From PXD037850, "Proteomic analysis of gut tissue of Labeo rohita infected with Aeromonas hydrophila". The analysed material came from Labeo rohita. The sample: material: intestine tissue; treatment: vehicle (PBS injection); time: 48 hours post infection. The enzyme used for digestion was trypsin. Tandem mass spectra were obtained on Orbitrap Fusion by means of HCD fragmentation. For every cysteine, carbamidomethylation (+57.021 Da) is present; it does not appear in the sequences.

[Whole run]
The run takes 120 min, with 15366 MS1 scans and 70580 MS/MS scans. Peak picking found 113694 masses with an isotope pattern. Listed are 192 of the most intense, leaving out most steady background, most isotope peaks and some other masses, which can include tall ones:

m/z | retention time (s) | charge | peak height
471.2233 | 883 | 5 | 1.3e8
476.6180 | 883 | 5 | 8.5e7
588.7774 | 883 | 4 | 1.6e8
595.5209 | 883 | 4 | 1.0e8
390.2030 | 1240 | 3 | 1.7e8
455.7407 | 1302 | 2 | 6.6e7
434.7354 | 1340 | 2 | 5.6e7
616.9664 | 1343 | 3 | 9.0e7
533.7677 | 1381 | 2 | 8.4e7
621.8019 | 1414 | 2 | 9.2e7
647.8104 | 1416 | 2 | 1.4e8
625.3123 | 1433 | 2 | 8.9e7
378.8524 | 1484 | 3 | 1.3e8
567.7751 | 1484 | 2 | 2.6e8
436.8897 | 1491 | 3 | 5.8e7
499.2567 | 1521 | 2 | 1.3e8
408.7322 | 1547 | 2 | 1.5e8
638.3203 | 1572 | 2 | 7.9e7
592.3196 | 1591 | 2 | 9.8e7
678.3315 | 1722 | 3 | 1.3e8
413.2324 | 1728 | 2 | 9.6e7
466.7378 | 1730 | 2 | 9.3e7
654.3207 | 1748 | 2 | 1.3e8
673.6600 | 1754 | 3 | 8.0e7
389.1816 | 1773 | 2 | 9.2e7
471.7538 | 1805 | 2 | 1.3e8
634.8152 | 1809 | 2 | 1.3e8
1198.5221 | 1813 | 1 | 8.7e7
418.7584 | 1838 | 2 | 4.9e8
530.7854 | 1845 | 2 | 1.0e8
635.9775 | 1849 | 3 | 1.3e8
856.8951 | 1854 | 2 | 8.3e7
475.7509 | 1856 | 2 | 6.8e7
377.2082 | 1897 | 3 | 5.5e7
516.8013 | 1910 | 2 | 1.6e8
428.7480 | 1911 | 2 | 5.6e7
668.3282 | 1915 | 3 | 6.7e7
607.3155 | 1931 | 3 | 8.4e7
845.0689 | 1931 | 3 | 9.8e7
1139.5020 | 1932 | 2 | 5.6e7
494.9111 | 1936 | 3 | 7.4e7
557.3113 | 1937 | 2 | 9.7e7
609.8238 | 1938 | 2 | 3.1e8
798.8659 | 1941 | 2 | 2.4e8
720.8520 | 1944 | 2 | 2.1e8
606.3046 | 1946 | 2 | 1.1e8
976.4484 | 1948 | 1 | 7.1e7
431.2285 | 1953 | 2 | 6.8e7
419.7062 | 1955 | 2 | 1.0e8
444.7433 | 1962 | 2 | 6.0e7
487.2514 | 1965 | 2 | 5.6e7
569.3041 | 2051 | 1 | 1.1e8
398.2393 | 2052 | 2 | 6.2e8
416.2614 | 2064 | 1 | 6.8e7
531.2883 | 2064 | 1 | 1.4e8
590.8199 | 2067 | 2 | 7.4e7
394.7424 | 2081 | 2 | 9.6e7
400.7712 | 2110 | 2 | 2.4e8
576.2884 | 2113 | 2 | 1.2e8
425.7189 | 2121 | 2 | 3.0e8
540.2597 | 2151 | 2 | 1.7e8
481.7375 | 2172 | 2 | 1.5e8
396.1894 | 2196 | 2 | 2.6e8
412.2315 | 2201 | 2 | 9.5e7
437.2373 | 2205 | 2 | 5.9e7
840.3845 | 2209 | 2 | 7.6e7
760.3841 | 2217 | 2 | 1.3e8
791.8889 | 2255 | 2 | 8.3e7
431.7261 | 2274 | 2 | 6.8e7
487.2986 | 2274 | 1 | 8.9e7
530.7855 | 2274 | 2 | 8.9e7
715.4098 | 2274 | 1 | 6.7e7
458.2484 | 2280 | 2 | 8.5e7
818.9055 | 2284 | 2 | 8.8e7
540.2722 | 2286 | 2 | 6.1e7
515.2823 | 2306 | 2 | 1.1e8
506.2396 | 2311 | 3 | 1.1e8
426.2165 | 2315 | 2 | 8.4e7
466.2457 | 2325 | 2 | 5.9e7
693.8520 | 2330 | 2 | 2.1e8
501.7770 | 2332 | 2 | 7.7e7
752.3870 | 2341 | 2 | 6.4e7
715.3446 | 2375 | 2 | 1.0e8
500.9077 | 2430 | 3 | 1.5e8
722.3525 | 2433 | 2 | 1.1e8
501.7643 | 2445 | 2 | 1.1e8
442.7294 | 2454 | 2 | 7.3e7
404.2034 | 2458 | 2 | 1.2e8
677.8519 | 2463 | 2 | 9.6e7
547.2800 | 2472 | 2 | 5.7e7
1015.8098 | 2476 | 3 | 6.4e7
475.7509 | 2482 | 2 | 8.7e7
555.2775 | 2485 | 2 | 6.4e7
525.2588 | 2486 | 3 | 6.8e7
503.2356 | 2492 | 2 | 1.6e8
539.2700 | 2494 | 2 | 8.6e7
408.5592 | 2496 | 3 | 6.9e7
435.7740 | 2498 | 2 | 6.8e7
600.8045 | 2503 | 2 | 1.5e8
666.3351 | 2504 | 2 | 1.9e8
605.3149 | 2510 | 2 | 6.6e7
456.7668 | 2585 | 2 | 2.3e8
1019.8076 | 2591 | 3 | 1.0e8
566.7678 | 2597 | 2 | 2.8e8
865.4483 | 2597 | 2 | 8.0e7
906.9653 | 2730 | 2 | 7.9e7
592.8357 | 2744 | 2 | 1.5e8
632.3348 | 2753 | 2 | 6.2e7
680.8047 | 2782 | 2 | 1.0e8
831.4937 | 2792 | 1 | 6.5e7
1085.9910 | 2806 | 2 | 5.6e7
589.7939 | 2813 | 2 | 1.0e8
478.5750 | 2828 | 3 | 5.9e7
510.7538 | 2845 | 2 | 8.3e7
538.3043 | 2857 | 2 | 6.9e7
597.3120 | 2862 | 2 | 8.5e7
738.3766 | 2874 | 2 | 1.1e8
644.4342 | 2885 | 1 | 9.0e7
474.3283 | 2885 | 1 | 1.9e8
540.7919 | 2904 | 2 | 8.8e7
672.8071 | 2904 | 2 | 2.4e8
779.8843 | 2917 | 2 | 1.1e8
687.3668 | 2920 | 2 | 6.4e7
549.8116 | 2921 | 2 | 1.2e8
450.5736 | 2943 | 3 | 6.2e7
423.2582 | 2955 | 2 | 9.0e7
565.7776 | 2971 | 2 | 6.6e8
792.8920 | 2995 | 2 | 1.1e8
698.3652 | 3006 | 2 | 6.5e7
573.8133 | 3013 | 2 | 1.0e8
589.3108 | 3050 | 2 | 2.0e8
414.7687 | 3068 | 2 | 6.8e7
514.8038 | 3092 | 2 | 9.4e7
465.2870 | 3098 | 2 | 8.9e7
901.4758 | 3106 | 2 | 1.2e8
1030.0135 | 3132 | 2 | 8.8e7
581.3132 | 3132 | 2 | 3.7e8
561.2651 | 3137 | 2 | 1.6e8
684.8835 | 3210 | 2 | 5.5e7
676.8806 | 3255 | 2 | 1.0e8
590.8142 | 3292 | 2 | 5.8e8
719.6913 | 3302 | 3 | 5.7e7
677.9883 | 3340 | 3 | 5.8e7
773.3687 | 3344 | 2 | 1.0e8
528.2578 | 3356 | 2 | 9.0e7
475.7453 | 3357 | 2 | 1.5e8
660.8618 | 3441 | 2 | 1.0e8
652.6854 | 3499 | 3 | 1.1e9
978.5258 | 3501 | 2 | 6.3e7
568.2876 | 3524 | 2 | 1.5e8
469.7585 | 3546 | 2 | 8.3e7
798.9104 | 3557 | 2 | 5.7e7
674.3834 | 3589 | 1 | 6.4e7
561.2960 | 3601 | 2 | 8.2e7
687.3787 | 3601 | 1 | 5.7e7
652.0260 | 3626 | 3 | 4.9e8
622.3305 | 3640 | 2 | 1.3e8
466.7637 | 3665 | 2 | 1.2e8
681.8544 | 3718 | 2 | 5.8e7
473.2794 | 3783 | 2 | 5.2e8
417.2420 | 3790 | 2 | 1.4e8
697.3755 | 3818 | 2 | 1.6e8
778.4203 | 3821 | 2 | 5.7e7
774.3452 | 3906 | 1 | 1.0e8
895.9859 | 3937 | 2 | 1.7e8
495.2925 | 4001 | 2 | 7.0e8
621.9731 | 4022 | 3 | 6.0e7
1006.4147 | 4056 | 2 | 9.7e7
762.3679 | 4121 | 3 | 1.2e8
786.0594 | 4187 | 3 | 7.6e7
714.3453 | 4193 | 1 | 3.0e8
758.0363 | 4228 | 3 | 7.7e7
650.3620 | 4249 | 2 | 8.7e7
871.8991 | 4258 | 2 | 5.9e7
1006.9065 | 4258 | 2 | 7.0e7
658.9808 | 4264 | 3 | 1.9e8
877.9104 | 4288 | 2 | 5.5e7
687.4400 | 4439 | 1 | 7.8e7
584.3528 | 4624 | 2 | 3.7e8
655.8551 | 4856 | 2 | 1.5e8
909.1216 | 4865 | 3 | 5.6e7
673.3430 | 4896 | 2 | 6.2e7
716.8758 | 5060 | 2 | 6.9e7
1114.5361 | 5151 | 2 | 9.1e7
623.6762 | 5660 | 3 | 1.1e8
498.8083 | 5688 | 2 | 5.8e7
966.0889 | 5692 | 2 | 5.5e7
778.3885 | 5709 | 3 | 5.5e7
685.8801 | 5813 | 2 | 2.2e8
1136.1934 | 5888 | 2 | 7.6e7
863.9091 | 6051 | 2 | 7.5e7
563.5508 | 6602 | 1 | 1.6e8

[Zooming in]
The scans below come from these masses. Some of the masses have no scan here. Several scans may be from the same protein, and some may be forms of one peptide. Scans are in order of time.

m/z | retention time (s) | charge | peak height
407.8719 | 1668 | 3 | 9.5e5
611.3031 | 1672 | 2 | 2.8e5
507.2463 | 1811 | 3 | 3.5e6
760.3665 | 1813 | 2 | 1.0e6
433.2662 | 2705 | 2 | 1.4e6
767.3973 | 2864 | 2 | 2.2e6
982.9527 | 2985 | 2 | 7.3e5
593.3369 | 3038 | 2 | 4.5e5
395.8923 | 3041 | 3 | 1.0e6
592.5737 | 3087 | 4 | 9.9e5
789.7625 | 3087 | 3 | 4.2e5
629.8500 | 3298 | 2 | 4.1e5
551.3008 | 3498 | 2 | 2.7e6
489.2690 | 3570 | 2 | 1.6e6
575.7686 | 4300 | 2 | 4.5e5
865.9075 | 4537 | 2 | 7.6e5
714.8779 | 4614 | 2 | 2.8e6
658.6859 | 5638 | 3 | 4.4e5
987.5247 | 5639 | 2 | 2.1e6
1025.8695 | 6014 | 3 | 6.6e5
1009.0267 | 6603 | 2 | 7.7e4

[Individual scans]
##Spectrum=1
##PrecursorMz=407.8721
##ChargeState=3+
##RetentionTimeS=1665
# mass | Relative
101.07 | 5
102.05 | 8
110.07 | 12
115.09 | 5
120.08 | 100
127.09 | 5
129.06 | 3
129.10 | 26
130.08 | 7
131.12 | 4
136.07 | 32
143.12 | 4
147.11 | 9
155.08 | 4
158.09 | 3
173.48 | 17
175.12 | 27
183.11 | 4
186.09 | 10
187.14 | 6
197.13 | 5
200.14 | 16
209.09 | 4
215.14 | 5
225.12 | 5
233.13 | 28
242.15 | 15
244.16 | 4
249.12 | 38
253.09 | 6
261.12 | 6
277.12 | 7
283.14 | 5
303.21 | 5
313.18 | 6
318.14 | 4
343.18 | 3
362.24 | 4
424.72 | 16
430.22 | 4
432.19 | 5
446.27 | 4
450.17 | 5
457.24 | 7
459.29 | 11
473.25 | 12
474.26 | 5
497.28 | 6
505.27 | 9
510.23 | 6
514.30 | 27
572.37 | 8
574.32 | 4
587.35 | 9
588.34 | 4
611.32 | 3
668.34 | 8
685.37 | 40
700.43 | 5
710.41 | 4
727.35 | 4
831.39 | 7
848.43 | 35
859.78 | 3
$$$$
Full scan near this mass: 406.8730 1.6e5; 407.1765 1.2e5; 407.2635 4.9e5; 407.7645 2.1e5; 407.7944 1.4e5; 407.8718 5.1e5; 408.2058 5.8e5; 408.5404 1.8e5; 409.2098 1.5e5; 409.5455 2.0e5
Peptide matches:
* FEPYGNPNKR 0.99
Labelled peaks: 120.08 -> immonium F, 685.37 -> y6, 249.12 -> a2, 848.43 -> y7, 136.07 -> immonium Y, 233.13 -> int(PY-CO), 175.12 -> y1, 514.30 -> y4, 424.72 -> y7++, 473.25 -> y8++, 668.34 -> y6-NH3, 102.05 -> immonium E, 277.12 -> b2, 831.39 -> y7-NH3, 261.12 -> int(PY), 497.28 -> y4-NH3, 432.19 -> int(PYGN), 303.21 -> y2, 318.14 -> int(PYG), 158.09 -> y1-NH3, 343.18 -> y6++, 611.32 -> y5-NH3

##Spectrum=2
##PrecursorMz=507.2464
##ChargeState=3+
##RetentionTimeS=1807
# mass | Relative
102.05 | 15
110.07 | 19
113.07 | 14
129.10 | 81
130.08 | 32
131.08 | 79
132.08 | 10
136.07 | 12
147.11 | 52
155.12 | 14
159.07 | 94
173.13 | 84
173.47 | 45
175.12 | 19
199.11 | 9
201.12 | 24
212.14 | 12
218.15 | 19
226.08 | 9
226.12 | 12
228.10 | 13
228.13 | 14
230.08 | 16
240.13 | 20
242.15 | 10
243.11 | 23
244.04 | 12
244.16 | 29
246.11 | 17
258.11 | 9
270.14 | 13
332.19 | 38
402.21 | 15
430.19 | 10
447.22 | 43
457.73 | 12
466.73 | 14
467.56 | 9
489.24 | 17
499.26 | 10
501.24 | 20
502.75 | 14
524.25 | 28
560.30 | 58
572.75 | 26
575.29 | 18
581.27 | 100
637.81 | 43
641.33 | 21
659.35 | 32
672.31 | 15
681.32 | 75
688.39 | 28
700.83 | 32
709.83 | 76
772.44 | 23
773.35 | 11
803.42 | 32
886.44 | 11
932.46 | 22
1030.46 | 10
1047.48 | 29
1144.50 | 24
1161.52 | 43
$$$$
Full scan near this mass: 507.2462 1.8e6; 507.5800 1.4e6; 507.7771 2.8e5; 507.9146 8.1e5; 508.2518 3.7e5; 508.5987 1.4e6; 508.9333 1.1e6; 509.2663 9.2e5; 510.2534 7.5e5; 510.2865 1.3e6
Peptide matches:
* TGSLNDEDKLDNAK 0.99
Labelled peaks: 581.27 -> y10++, 159.07 -> b2, 129.10 -> y1-H2O, 131.08 -> a2, 709.83 -> y13++, 681.32 -> y12++, 560.30 -> y5, 147.11 -> y1, 447.22 -> y4, 1161.52 -> y10, 637.81 -> y11++, 332.19 -> y3, 130.08 -> y1-NH3, 700.83 -> y13-H2O++, 803.42 -> y7, 1047.48 -> y9, 524.25 -> y9++, 688.39 -> y6, 572.75 -> y10-NH3++, 201.12 -> y2-NH3, 1144.50 -> y10-NH3, 932.46 -> y8, 501.24 -> p-H2O+++, 218.15 -> y2, 246.11 -> b3, 230.08 -> int(ND), 102.05 -> immonium E, 672.31 -> y12-H2O++, 402.21 -> y7++, 228.13 -> int(LN), 466.73 -> y8++, 228.10 -> b3-H2O, 457.73 -> y8-H2O++, 1030.46 -> y9-NH3, 430.19 -> y4-NH3

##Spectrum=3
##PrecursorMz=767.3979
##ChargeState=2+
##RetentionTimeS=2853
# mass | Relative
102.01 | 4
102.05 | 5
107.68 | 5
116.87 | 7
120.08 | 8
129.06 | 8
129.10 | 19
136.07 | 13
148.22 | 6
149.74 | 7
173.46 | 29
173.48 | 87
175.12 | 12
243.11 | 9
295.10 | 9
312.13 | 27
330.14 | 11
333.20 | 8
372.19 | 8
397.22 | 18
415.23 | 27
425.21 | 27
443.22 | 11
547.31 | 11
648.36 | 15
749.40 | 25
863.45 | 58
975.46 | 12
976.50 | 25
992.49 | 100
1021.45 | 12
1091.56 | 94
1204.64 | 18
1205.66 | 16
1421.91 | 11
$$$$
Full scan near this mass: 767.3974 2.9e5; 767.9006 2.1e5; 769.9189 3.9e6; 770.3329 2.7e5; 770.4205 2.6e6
Peptide matches:
* AGGGSIVENTTTGITR 0.99
Labelled peaks: 992.49 -> y9, 1091.56 -> y10, 863.45 -> y8, 312.13 -> b5-H2O, 415.23 -> a6, 425.21 -> b6-H2O, 749.40 -> y7, 1204.64 -> y11, 648.36 -> y6, 975.46 -> y9-NH3, 175.12 -> y1, 547.31 -> y5, 443.22 -> b6, 330.14 -> b5, 243.11 -> b4, 129.06 -> b2, 102.05 -> immonium E

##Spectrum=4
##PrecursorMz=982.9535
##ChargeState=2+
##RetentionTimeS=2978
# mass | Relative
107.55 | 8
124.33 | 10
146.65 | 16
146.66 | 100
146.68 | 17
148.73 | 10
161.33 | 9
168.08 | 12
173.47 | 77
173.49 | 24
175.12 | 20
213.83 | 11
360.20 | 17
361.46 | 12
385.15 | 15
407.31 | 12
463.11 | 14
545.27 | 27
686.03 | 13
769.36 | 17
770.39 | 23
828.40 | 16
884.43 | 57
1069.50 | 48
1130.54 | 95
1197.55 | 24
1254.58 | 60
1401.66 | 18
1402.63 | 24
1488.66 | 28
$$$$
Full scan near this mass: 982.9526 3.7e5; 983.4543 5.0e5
Peptide matches:
* GNFGTSFGGAGQGGPGAGGANAR 0.90
Labelled peaks: 1254.58 -> y16, 884.43 -> y11, 1069.50 -> y13, 1488.66 -> y18, 545.27 -> y6, 1197.55 -> y15, 770.39 -> y9, 175.12 -> y1, 1401.66 -> y17, 360.20 -> y3

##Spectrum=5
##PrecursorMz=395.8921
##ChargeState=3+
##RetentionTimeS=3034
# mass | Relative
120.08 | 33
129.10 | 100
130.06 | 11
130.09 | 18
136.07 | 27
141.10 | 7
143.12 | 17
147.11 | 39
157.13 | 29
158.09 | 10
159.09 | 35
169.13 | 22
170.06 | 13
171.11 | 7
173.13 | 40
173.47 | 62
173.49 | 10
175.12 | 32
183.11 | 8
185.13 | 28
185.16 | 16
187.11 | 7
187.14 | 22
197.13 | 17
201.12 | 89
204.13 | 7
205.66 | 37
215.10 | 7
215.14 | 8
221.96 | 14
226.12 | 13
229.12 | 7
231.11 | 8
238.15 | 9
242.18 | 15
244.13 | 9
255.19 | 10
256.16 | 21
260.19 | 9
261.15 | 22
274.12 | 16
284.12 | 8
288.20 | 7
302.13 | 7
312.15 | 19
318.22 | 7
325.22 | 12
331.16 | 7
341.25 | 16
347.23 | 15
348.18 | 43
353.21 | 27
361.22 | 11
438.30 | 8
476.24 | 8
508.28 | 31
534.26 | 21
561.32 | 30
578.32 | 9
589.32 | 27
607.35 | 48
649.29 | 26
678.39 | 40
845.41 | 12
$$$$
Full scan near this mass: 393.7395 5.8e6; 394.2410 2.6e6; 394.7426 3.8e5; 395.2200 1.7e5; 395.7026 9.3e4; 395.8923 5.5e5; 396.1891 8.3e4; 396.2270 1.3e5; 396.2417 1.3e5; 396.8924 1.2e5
Peptide matches:
* IKVPVDWSNK 0.99
Labelled peaks: 129.10 -> y1-H2O, 348.18 -> y3, 147.11 -> y1, 159.09 -> immonium W, 649.29 -> y5, 261.15 -> y2, 534.26 -> y4, 312.15 -> int(PVD), 130.09 -> y1-NH3, 341.25 -> b3, 242.18 -> b2, 845.41 -> y7, 325.22 -> int(KVP), 244.13 -> y2-NH3, 438.30 -> b4

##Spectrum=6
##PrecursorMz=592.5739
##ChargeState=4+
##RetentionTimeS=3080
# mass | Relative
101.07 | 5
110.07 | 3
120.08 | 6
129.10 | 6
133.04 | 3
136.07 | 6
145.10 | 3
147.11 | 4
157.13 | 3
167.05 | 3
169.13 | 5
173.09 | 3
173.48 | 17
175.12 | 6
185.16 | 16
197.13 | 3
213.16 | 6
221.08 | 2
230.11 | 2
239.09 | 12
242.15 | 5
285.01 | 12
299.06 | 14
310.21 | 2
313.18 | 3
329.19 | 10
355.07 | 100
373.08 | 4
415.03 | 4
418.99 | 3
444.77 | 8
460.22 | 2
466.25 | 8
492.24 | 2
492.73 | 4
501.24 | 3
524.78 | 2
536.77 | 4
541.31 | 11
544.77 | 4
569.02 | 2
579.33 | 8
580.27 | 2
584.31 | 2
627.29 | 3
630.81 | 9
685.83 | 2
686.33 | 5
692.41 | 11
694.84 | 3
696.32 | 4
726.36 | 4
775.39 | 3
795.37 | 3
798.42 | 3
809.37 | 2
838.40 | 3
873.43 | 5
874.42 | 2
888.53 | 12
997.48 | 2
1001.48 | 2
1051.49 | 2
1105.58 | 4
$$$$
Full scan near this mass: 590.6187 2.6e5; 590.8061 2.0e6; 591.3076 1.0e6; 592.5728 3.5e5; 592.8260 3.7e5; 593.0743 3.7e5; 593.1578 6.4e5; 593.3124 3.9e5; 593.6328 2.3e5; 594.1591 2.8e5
Peptide matches:
* VLQATAHAQTQLGCPVIIHPGR 0.90
Labelled peaks: 185.16 -> a2, 888.53 -> y8, 692.41 -> y6, 329.19 -> y3, 444.77 -> y8++, 579.33 -> y5, 466.25 -> y4, 213.16 -> b2, 175.12 -> y1, 101.07 -> immonium Q, 1105.58 -> y10, 133.04 -> immonium C(cam), 110.07 -> immonium H, 313.18 -> int(LQA), 524.78 -> y9++, 310.21 -> int(PVI)

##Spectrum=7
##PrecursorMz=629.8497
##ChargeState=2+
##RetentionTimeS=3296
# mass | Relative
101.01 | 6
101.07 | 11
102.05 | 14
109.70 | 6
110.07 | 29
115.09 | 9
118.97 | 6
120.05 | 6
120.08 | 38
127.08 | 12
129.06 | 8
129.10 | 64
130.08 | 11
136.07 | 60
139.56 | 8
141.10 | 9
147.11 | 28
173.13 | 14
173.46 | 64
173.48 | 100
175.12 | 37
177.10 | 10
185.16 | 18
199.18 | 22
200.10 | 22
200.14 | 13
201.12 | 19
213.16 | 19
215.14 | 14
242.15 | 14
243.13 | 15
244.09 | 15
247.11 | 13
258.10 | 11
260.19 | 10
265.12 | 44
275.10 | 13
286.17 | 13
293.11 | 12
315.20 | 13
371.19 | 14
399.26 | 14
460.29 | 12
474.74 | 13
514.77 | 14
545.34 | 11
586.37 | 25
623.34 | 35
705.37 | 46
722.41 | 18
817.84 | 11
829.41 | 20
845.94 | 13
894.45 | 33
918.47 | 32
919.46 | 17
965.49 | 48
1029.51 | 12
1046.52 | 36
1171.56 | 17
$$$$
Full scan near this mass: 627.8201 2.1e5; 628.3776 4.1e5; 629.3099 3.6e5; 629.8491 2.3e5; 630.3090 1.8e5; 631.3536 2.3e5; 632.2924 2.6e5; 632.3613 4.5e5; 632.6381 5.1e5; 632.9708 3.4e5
Peptide matches:
* VLQNVCSAVLR 0.80
Labelled peaks: 705.37 -> y6, 175.12 -> y1, 1046.52 -> y9, 918.47 -> y8, 213.16 -> b2, 185.16 -> a2, 514.77 -> y9-H2O++, 1029.51 -> y9-NH3, 545.34 -> y5, 101.07 -> immonium Q
Likely co-fragmented peptide: EYAGDVYLTAR [z=2] - 293.11 -> b2, 460.29 -> y4, 623.34 -> y5, 722.41 -> y6, 894.45 -> y8, 965.49 -> y9

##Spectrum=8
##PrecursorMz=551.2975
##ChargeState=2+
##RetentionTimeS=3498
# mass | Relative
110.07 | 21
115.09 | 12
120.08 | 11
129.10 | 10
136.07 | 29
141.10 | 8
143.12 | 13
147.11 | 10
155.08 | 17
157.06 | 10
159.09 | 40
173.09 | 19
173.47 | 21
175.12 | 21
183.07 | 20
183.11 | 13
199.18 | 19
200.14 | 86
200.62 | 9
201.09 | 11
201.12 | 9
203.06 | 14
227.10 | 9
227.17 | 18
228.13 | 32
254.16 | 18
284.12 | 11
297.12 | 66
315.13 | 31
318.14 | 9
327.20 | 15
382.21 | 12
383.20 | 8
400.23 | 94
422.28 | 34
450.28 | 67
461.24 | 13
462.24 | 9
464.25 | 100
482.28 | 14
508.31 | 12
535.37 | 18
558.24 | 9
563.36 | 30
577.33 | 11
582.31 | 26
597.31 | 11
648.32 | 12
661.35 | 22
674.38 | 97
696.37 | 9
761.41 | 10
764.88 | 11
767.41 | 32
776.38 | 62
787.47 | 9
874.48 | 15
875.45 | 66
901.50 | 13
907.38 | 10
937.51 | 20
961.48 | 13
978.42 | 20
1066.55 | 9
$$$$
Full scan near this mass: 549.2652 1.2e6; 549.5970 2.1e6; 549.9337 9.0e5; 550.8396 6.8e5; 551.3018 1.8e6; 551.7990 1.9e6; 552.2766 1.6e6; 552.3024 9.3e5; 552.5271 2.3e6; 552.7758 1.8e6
Peptide matches:
* EANLPLPGYK 0.90
Labelled peaks: 464.25 -> y4, 674.38 -> y6, 297.12 -> b3-H2O, 315.13 -> b3, 136.07 -> immonium Y, 183.07 -> b2-H2O, 173.09 -> a2, 901.50 -> y8, 201.09 -> b2, 577.33 -> y5, 147.11 -> y1, 129.10 -> y1-H2O, 787.47 -> y7, 318.14 -> int(PGY)
Likely co-fragmented peptide: SDLSSPEGIAVDHLGR [z=3] - 175.12 -> y1, 203.06 -> b2, 482.28 -> y4, 597.31 -> y5, 696.37 -> y6, 767.41 -> y7, 937.51 -> y9

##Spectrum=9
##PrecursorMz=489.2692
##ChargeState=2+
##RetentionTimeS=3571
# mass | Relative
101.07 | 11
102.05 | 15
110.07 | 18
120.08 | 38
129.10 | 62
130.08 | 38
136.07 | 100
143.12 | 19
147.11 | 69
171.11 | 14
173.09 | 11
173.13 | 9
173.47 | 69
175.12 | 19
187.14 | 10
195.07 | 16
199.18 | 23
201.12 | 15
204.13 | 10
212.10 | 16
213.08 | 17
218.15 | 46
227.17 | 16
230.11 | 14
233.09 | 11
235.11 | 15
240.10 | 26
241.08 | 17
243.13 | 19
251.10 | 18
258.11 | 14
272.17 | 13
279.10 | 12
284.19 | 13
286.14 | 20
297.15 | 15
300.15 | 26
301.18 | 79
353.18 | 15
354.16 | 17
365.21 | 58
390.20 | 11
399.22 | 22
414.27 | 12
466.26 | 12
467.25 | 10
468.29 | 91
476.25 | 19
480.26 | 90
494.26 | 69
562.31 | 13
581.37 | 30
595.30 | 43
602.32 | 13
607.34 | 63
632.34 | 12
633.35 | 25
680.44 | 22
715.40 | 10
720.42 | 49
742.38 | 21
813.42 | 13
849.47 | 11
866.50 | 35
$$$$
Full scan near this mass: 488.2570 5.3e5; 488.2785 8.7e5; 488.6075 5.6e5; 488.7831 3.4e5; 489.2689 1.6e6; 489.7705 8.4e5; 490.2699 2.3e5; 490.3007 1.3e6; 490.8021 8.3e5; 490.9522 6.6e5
Peptide matches:
* QELLEFAK 0.99
Labelled peaks: 480.26 -> p-H2O++, 494.26 -> y4, 147.11 -> y1, 607.34 -> y5, 129.10 -> y1-H2O, 365.21 -> y3, 720.42 -> y6, 218.15 -> y2, 595.30 -> b5-H2O, 120.08 -> immonium F, 130.08 -> y1-NH3, 240.10 -> b2-H2O, 199.18 -> int(LL-CO), 742.38 -> b6-H2O, 476.25 -> y4-H2O, 243.13 -> int(EL), 241.08 -> b2-NH3, 354.16 -> b3-NH3, 227.17 -> int(LL), 102.05 -> immonium E, 201.12 -> y2-NH3, 353.18 -> b3-H2O, 230.11 -> a2, 258.11 -> b2, 466.26 -> b4-H2O, 390.20 -> int(LEF), 101.07 -> a1, 849.47 -> y7

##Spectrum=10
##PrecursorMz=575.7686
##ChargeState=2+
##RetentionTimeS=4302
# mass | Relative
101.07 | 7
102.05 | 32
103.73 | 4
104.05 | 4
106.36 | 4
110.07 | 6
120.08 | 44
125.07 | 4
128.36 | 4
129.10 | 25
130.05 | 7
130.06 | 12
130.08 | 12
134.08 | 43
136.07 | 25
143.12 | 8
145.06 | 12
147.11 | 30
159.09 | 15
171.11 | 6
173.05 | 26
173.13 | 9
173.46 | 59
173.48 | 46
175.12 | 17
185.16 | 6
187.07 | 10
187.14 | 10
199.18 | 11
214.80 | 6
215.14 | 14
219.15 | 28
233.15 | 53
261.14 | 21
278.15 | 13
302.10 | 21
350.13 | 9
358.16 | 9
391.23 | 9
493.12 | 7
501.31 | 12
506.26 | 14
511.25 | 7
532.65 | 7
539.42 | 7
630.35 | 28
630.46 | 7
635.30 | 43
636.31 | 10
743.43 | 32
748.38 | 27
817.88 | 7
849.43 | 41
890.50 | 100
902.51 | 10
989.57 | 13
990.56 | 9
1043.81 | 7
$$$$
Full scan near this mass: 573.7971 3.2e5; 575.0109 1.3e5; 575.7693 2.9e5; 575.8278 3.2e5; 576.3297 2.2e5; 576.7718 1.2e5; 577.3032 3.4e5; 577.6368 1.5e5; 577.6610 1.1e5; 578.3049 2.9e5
Peptide matches:
* DGETIEDLMK 0.99
Labelled peaks: 635.30 -> y5, 849.43 -> y7, 102.05 -> immonium E, 147.11 -> y1, 748.38 -> y6, 173.05 -> b2, 129.10 -> y1-H2O, 302.10 -> b3, 506.26 -> y4, 278.15 -> y2, 145.06 -> a2, 130.08 -> y1-NH3, 358.16 -> int(IED), 391.23 -> y3, 104.05 -> immonium M

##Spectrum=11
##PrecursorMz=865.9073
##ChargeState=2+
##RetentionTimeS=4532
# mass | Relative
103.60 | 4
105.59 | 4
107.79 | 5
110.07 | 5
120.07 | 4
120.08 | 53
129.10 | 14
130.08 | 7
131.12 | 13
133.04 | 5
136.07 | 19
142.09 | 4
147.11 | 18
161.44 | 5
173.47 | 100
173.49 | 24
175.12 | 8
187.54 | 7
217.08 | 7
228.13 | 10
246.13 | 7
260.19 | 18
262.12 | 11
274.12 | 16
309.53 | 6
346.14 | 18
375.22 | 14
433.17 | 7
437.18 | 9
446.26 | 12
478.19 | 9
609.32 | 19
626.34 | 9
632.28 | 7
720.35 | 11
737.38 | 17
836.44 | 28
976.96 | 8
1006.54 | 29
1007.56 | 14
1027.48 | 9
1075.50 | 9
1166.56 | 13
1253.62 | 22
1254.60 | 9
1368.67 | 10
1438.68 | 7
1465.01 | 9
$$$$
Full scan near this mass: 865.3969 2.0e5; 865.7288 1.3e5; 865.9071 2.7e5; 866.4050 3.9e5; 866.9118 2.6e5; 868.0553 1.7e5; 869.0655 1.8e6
Peptide matches:
* DTFNSCGIVQYADIK 0.99
Labelled peaks: 120.08 -> immonium F, 1006.54 -> y9, 836.44 -> y7, 1253.62 -> y11, 136.07 -> immonium Y, 609.32 -> y5, 346.14 -> b3-H2O, 147.11 -> y1, 260.19 -> y2, 737.38 -> y6, 129.10 -> y1-H2O, 375.22 -> y3, 1166.56 -> y10, 446.26 -> y4, 262.12 -> int(FN), 720.35 -> y6-NH3, 228.13 -> int(VQ), 478.19 -> b4, 217.08 -> b2, 130.08 -> y1-NH3, 133.04 -> immonium C(cam)

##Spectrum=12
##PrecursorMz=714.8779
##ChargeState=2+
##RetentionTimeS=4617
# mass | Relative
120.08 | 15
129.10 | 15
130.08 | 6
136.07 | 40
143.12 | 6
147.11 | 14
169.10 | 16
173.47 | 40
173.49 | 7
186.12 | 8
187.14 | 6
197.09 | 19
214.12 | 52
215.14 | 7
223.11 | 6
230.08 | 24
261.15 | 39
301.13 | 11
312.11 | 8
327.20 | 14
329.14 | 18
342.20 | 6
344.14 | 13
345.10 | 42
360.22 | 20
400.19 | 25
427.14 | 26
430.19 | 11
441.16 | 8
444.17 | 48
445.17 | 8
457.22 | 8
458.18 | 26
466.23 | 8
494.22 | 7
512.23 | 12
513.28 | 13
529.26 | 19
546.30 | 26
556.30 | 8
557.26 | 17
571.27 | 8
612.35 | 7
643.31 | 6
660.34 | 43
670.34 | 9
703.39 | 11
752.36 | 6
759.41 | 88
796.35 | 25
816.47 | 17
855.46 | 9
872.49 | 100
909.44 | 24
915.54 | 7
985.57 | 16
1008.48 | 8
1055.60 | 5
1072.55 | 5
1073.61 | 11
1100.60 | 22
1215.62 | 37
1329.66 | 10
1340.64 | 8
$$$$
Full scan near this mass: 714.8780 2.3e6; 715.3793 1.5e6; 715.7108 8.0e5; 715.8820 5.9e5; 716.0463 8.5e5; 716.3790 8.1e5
Peptide matches:
* VNDDIIVNWVNK 0.99
Labelled peaks: 872.49 -> y7, 759.41 -> y6, 214.12 -> b2, 444.17 -> b4, 660.34 -> y5, 345.10 -> int(NDD), 261.15 -> y2, 1215.62 -> y10, 427.14 -> b4-NH3, 458.18 -> int(NDDI), 546.30 -> y4, 400.19 -> int(VNW), 230.08 -> int(ND), 1100.60 -> y9, 360.22 -> y3, 529.26 -> a5, 197.09 -> b2-NH3, 329.14 -> b3, 557.26 -> b5, 985.57 -> y8, 129.10 -> y1-H2O, 147.11 -> y1, 327.20 -> int(IVN), 513.28 -> int(IVNW), 344.14 -> int(DDI), 301.13 -> int(NW), 1329.66 -> y11, 855.46 -> y7-NH3, 670.34 -> b6, 186.12 -> a2, 312.11 -> b3-NH3, 457.22 -> int(DDII), 643.31 -> y5-NH3, 342.20 -> int(DII), 130.08 -> y1-NH3

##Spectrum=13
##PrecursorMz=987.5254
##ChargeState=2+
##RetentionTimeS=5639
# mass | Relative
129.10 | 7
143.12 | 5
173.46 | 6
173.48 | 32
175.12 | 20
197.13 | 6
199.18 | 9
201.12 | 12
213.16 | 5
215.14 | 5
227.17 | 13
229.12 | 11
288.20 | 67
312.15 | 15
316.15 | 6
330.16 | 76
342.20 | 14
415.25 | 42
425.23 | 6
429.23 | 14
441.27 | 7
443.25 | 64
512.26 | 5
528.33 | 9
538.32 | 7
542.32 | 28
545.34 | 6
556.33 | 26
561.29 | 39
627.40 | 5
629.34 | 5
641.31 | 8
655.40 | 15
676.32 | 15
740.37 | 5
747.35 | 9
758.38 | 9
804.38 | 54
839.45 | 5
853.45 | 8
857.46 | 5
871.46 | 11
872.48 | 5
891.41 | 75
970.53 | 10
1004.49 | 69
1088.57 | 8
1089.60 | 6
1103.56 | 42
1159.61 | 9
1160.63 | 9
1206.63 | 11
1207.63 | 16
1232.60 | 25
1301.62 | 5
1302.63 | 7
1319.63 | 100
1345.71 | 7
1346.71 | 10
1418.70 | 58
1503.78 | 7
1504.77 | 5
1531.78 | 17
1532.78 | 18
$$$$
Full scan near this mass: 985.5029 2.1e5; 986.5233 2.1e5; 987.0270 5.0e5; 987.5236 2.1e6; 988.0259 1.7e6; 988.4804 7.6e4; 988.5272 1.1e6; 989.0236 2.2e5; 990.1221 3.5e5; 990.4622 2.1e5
Peptide matches:
* LTDIIVSEVLSGADGTDIR 0.99
Labelled peaks: 1319.63 -> y13, 330.16 -> b3, 891.41 -> y9, 1004.49 -> y10, 288.20 -> y2, 443.25 -> b4, 1418.70 -> y14, 804.38 -> y8, 415.25 -> a4, 1103.56 -> y11, 561.29 -> y5, 556.33 -> b5, 1232.60 -> y12, 175.12 -> y1, 1532.78 -> y15 isotope, 1531.78 -> y15, 655.40 -> b6, 312.15 -> b3-H2O, 676.32 -> y6, 342.20 -> int(DII), 429.23 -> int(IVSE), 227.17 -> int(II), 201.12 -> int(LS), 229.12 -> int(DI), 871.46 -> b8, 970.53 -> b9, 199.18 -> int(II-CO), 528.33 -> a5, 747.35 -> y7, 853.45 -> b8-H2O, 441.27 -> int(DIIV), 538.32 -> b5-H2O, 1302.63 -> y13-H2O isotope, 425.23 -> b4-H2O, 197.13 -> b2-H2O, 316.15 -> int(VSE), 215.14 -> b2, 213.16 -> int(IV), 1301.62 -> y13-H2O, 627.40 -> a6

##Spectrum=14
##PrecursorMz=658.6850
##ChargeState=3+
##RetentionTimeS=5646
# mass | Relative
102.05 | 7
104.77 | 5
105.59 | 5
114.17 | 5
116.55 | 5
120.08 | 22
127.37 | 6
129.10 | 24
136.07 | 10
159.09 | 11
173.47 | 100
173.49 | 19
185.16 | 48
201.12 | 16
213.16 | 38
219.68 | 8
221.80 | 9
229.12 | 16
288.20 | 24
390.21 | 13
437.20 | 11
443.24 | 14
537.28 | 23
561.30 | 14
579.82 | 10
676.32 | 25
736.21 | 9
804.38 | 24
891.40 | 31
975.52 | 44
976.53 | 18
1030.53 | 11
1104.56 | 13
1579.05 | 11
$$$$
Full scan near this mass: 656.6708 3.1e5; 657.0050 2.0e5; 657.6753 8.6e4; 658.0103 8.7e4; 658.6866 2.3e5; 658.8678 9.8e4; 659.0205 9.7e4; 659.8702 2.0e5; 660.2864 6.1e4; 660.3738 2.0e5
The same neutral mass as scan 13, in a different charge state and at about the same time. Shared peaks include scan 13's b4, y2, y5, y6, y8 and y9.
Peptide matches:
* LTDIIVSEVLSGADGTDIR 0.90
Labelled peaks: 891.40 -> y9, 676.32 -> y6, 288.20 -> y2, 804.38 -> y8, 443.24 -> b4, 561.30 -> y5, 437.20 -> y9-H2O++, 102.05 -> immonium E

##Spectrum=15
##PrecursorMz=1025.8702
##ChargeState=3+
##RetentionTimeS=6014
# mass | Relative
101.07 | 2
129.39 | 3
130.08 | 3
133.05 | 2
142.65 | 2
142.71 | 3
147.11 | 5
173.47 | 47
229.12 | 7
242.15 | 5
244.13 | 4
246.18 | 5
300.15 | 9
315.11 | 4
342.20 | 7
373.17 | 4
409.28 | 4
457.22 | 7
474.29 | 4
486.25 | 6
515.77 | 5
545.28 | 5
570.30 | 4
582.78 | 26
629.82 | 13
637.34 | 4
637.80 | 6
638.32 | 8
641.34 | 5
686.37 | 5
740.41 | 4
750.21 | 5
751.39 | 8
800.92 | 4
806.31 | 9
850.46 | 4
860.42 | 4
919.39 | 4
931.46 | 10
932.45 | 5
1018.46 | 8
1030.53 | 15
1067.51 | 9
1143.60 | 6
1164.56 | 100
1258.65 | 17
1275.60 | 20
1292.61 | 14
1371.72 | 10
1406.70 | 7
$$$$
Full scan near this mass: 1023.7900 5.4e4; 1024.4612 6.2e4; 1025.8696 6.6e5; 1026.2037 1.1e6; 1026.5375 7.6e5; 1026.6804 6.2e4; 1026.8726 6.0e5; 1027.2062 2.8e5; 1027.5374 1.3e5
Peptide matches:
* DKEISSSLAVLDLIDAIQPGCVNYDLVK 0.99
Labelled peaks: 1164.56 -> y10, 582.78 -> y10++, 1275.60 -> y11-NH3, 1258.65 -> b12, 1030.53 -> b10, 1292.61 -> y11, 629.82 -> b12++, 931.46 -> b9, 1371.72 -> b13, 300.15 -> int(IDA), 1067.51 -> y9, 751.39 -> y6, 229.12 -> int(LD), 342.20 -> int(LDL), 457.22 -> b9-H2O++, 1406.70 -> b26-H2O++, 486.25 -> b4, 637.80 -> y11-H2O++, 1143.60 -> b11, 242.15 -> int(IQ), 147.11 -> y1, 246.18 -> y2, 686.37 -> b13++, 515.77 -> b10++, 860.42 -> b8, 373.17 -> b3, 474.29 -> y4, 315.11 -> int(PGC), 244.13 -> b2, 850.46 -> y7, 637.34 -> y5, 130.08 -> y1-NH3, 101.07 -> immonium Q

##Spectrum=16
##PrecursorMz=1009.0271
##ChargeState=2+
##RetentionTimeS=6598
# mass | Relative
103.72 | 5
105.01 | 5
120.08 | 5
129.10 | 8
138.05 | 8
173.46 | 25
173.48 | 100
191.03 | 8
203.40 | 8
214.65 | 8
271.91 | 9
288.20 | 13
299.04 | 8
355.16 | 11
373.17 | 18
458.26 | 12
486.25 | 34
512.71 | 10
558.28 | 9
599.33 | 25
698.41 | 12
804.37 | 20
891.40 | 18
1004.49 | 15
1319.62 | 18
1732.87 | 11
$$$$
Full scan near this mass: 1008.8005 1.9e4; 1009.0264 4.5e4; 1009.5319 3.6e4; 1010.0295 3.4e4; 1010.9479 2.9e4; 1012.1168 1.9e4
Peptide matches:
* [+43.0058]-LTDIIVSEVLSGADGTDIR 0.40
Labelled peaks: 486.25 -> b4, 599.33 -> b5, 804.37 -> y8, 373.17 -> b3, 891.40 -> y9, 1319.62 -> y13, 1004.49 -> y10, 288.20 -> y2, 458.26 -> a4, 698.41 -> b6, 355.16 -> b3-H2O, 129.10 -> a1

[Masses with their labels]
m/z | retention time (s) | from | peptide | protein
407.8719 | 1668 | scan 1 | FEPYGNPNKR | Heterogeneous nuclear ribonucleoprotein M (A0ABQ8LJ23)
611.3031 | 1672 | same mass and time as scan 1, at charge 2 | FEPYGNPNKR | Heterogeneous nuclear ribonucleoprotein M (A0ABQ8LJ23)
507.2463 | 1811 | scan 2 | TGSLNDEDKLDNAK | Plastin-3 (A0A498MZT6)
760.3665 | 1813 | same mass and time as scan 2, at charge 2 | TGSLNDEDKLDNAK | Plastin-3 (A0A498MZT6)
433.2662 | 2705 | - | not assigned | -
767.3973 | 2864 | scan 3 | AGGGSIVENTTTGITR | N-acetyltaurine hydrolase (A0A498NZP2)
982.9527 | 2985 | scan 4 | GNFGTSFGGAGQGGPGAGGANAR | Heterogeneous nuclear ribonucleoprotein M (A0ABQ8LJ23)
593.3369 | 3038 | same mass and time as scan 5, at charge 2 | IKVPVDWSNK | Plastin-3 (A0A498MZT6)
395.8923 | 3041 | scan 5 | IKVPVDWSNK | Plastin-3 (A0A498MZT6)
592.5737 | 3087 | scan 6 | VLQATAHAQTQLGCPVIIHPGR | N-acetyltaurine hydrolase (A0A498NZP2)
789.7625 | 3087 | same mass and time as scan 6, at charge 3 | VLQATAHAQTQLGCPVIIHPGR | N-acetyltaurine hydrolase (A0A498NZP2)
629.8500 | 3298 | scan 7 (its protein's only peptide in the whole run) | VLQNVCSAVLR (uncertain) | NHL repeat-containing protein 2 (A0A498LPK8), if the peptide is right (rests on one peptide)
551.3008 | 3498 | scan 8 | EANLPLPGYK | Plastin-3 (A0A498MZT6)
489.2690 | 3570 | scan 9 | QELLEFAK | N-acetyltaurine hydrolase (A0A498NZP2)
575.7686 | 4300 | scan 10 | DGETIEDLMK | Plastin-3 (A0A498MZT6)
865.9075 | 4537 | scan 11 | DTFNSCGIVQYADIK | Heterogeneous nuclear ribonucleoprotein M (A0ABQ8LJ23)
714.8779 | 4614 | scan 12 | VNDDIIVNWVNK | Plastin-3 (A0A498MZT6)
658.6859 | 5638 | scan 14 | LTDIIVSEVLSGADGTDIR | N-acetyltaurine hydrolase (A0A498NZP2)
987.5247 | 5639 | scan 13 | LTDIIVSEVLSGADGTDIR | N-acetyltaurine hydrolase (A0A498NZP2)
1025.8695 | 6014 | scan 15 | DKEISSSLAVLDLIDAIQPGCVNYDLVK | Plastin-3 (A0A498MZT6)
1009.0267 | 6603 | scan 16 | [+43.0058]-LTDIIVSEVLSGADGTDIR (only a guess) | N-acetyltaurine hydrolase (A0A498NZP2), if the peptide is right

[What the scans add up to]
- Scans 1, 4 and 11: 3 peptides of Heterogeneous nuclear ribonucleoprotein M (H4Q32_000400, A0ABQ8LJ23). These scans cover residues 41-50, 585-607 and 628-642 of its 687 residues.
- Scans 2, 5, 8, 10, 12 and 15: 6 peptides of Plastin-3 (ROHU_022594, A0A498MZT6). These scans cover residues 39-48, 253-262, 432-441, 516-527 and 543-584 of its 627 residues.
- Scans 3, 6, 9, 13 and 14: 4 peptides of N-acetyltaurine hydrolase (ROHU_002133, A0A498NZP2). These scans cover residues 90-105, 145-163, 183-204 and 239-246 of its 349 residues. Scan 16 may belong here too.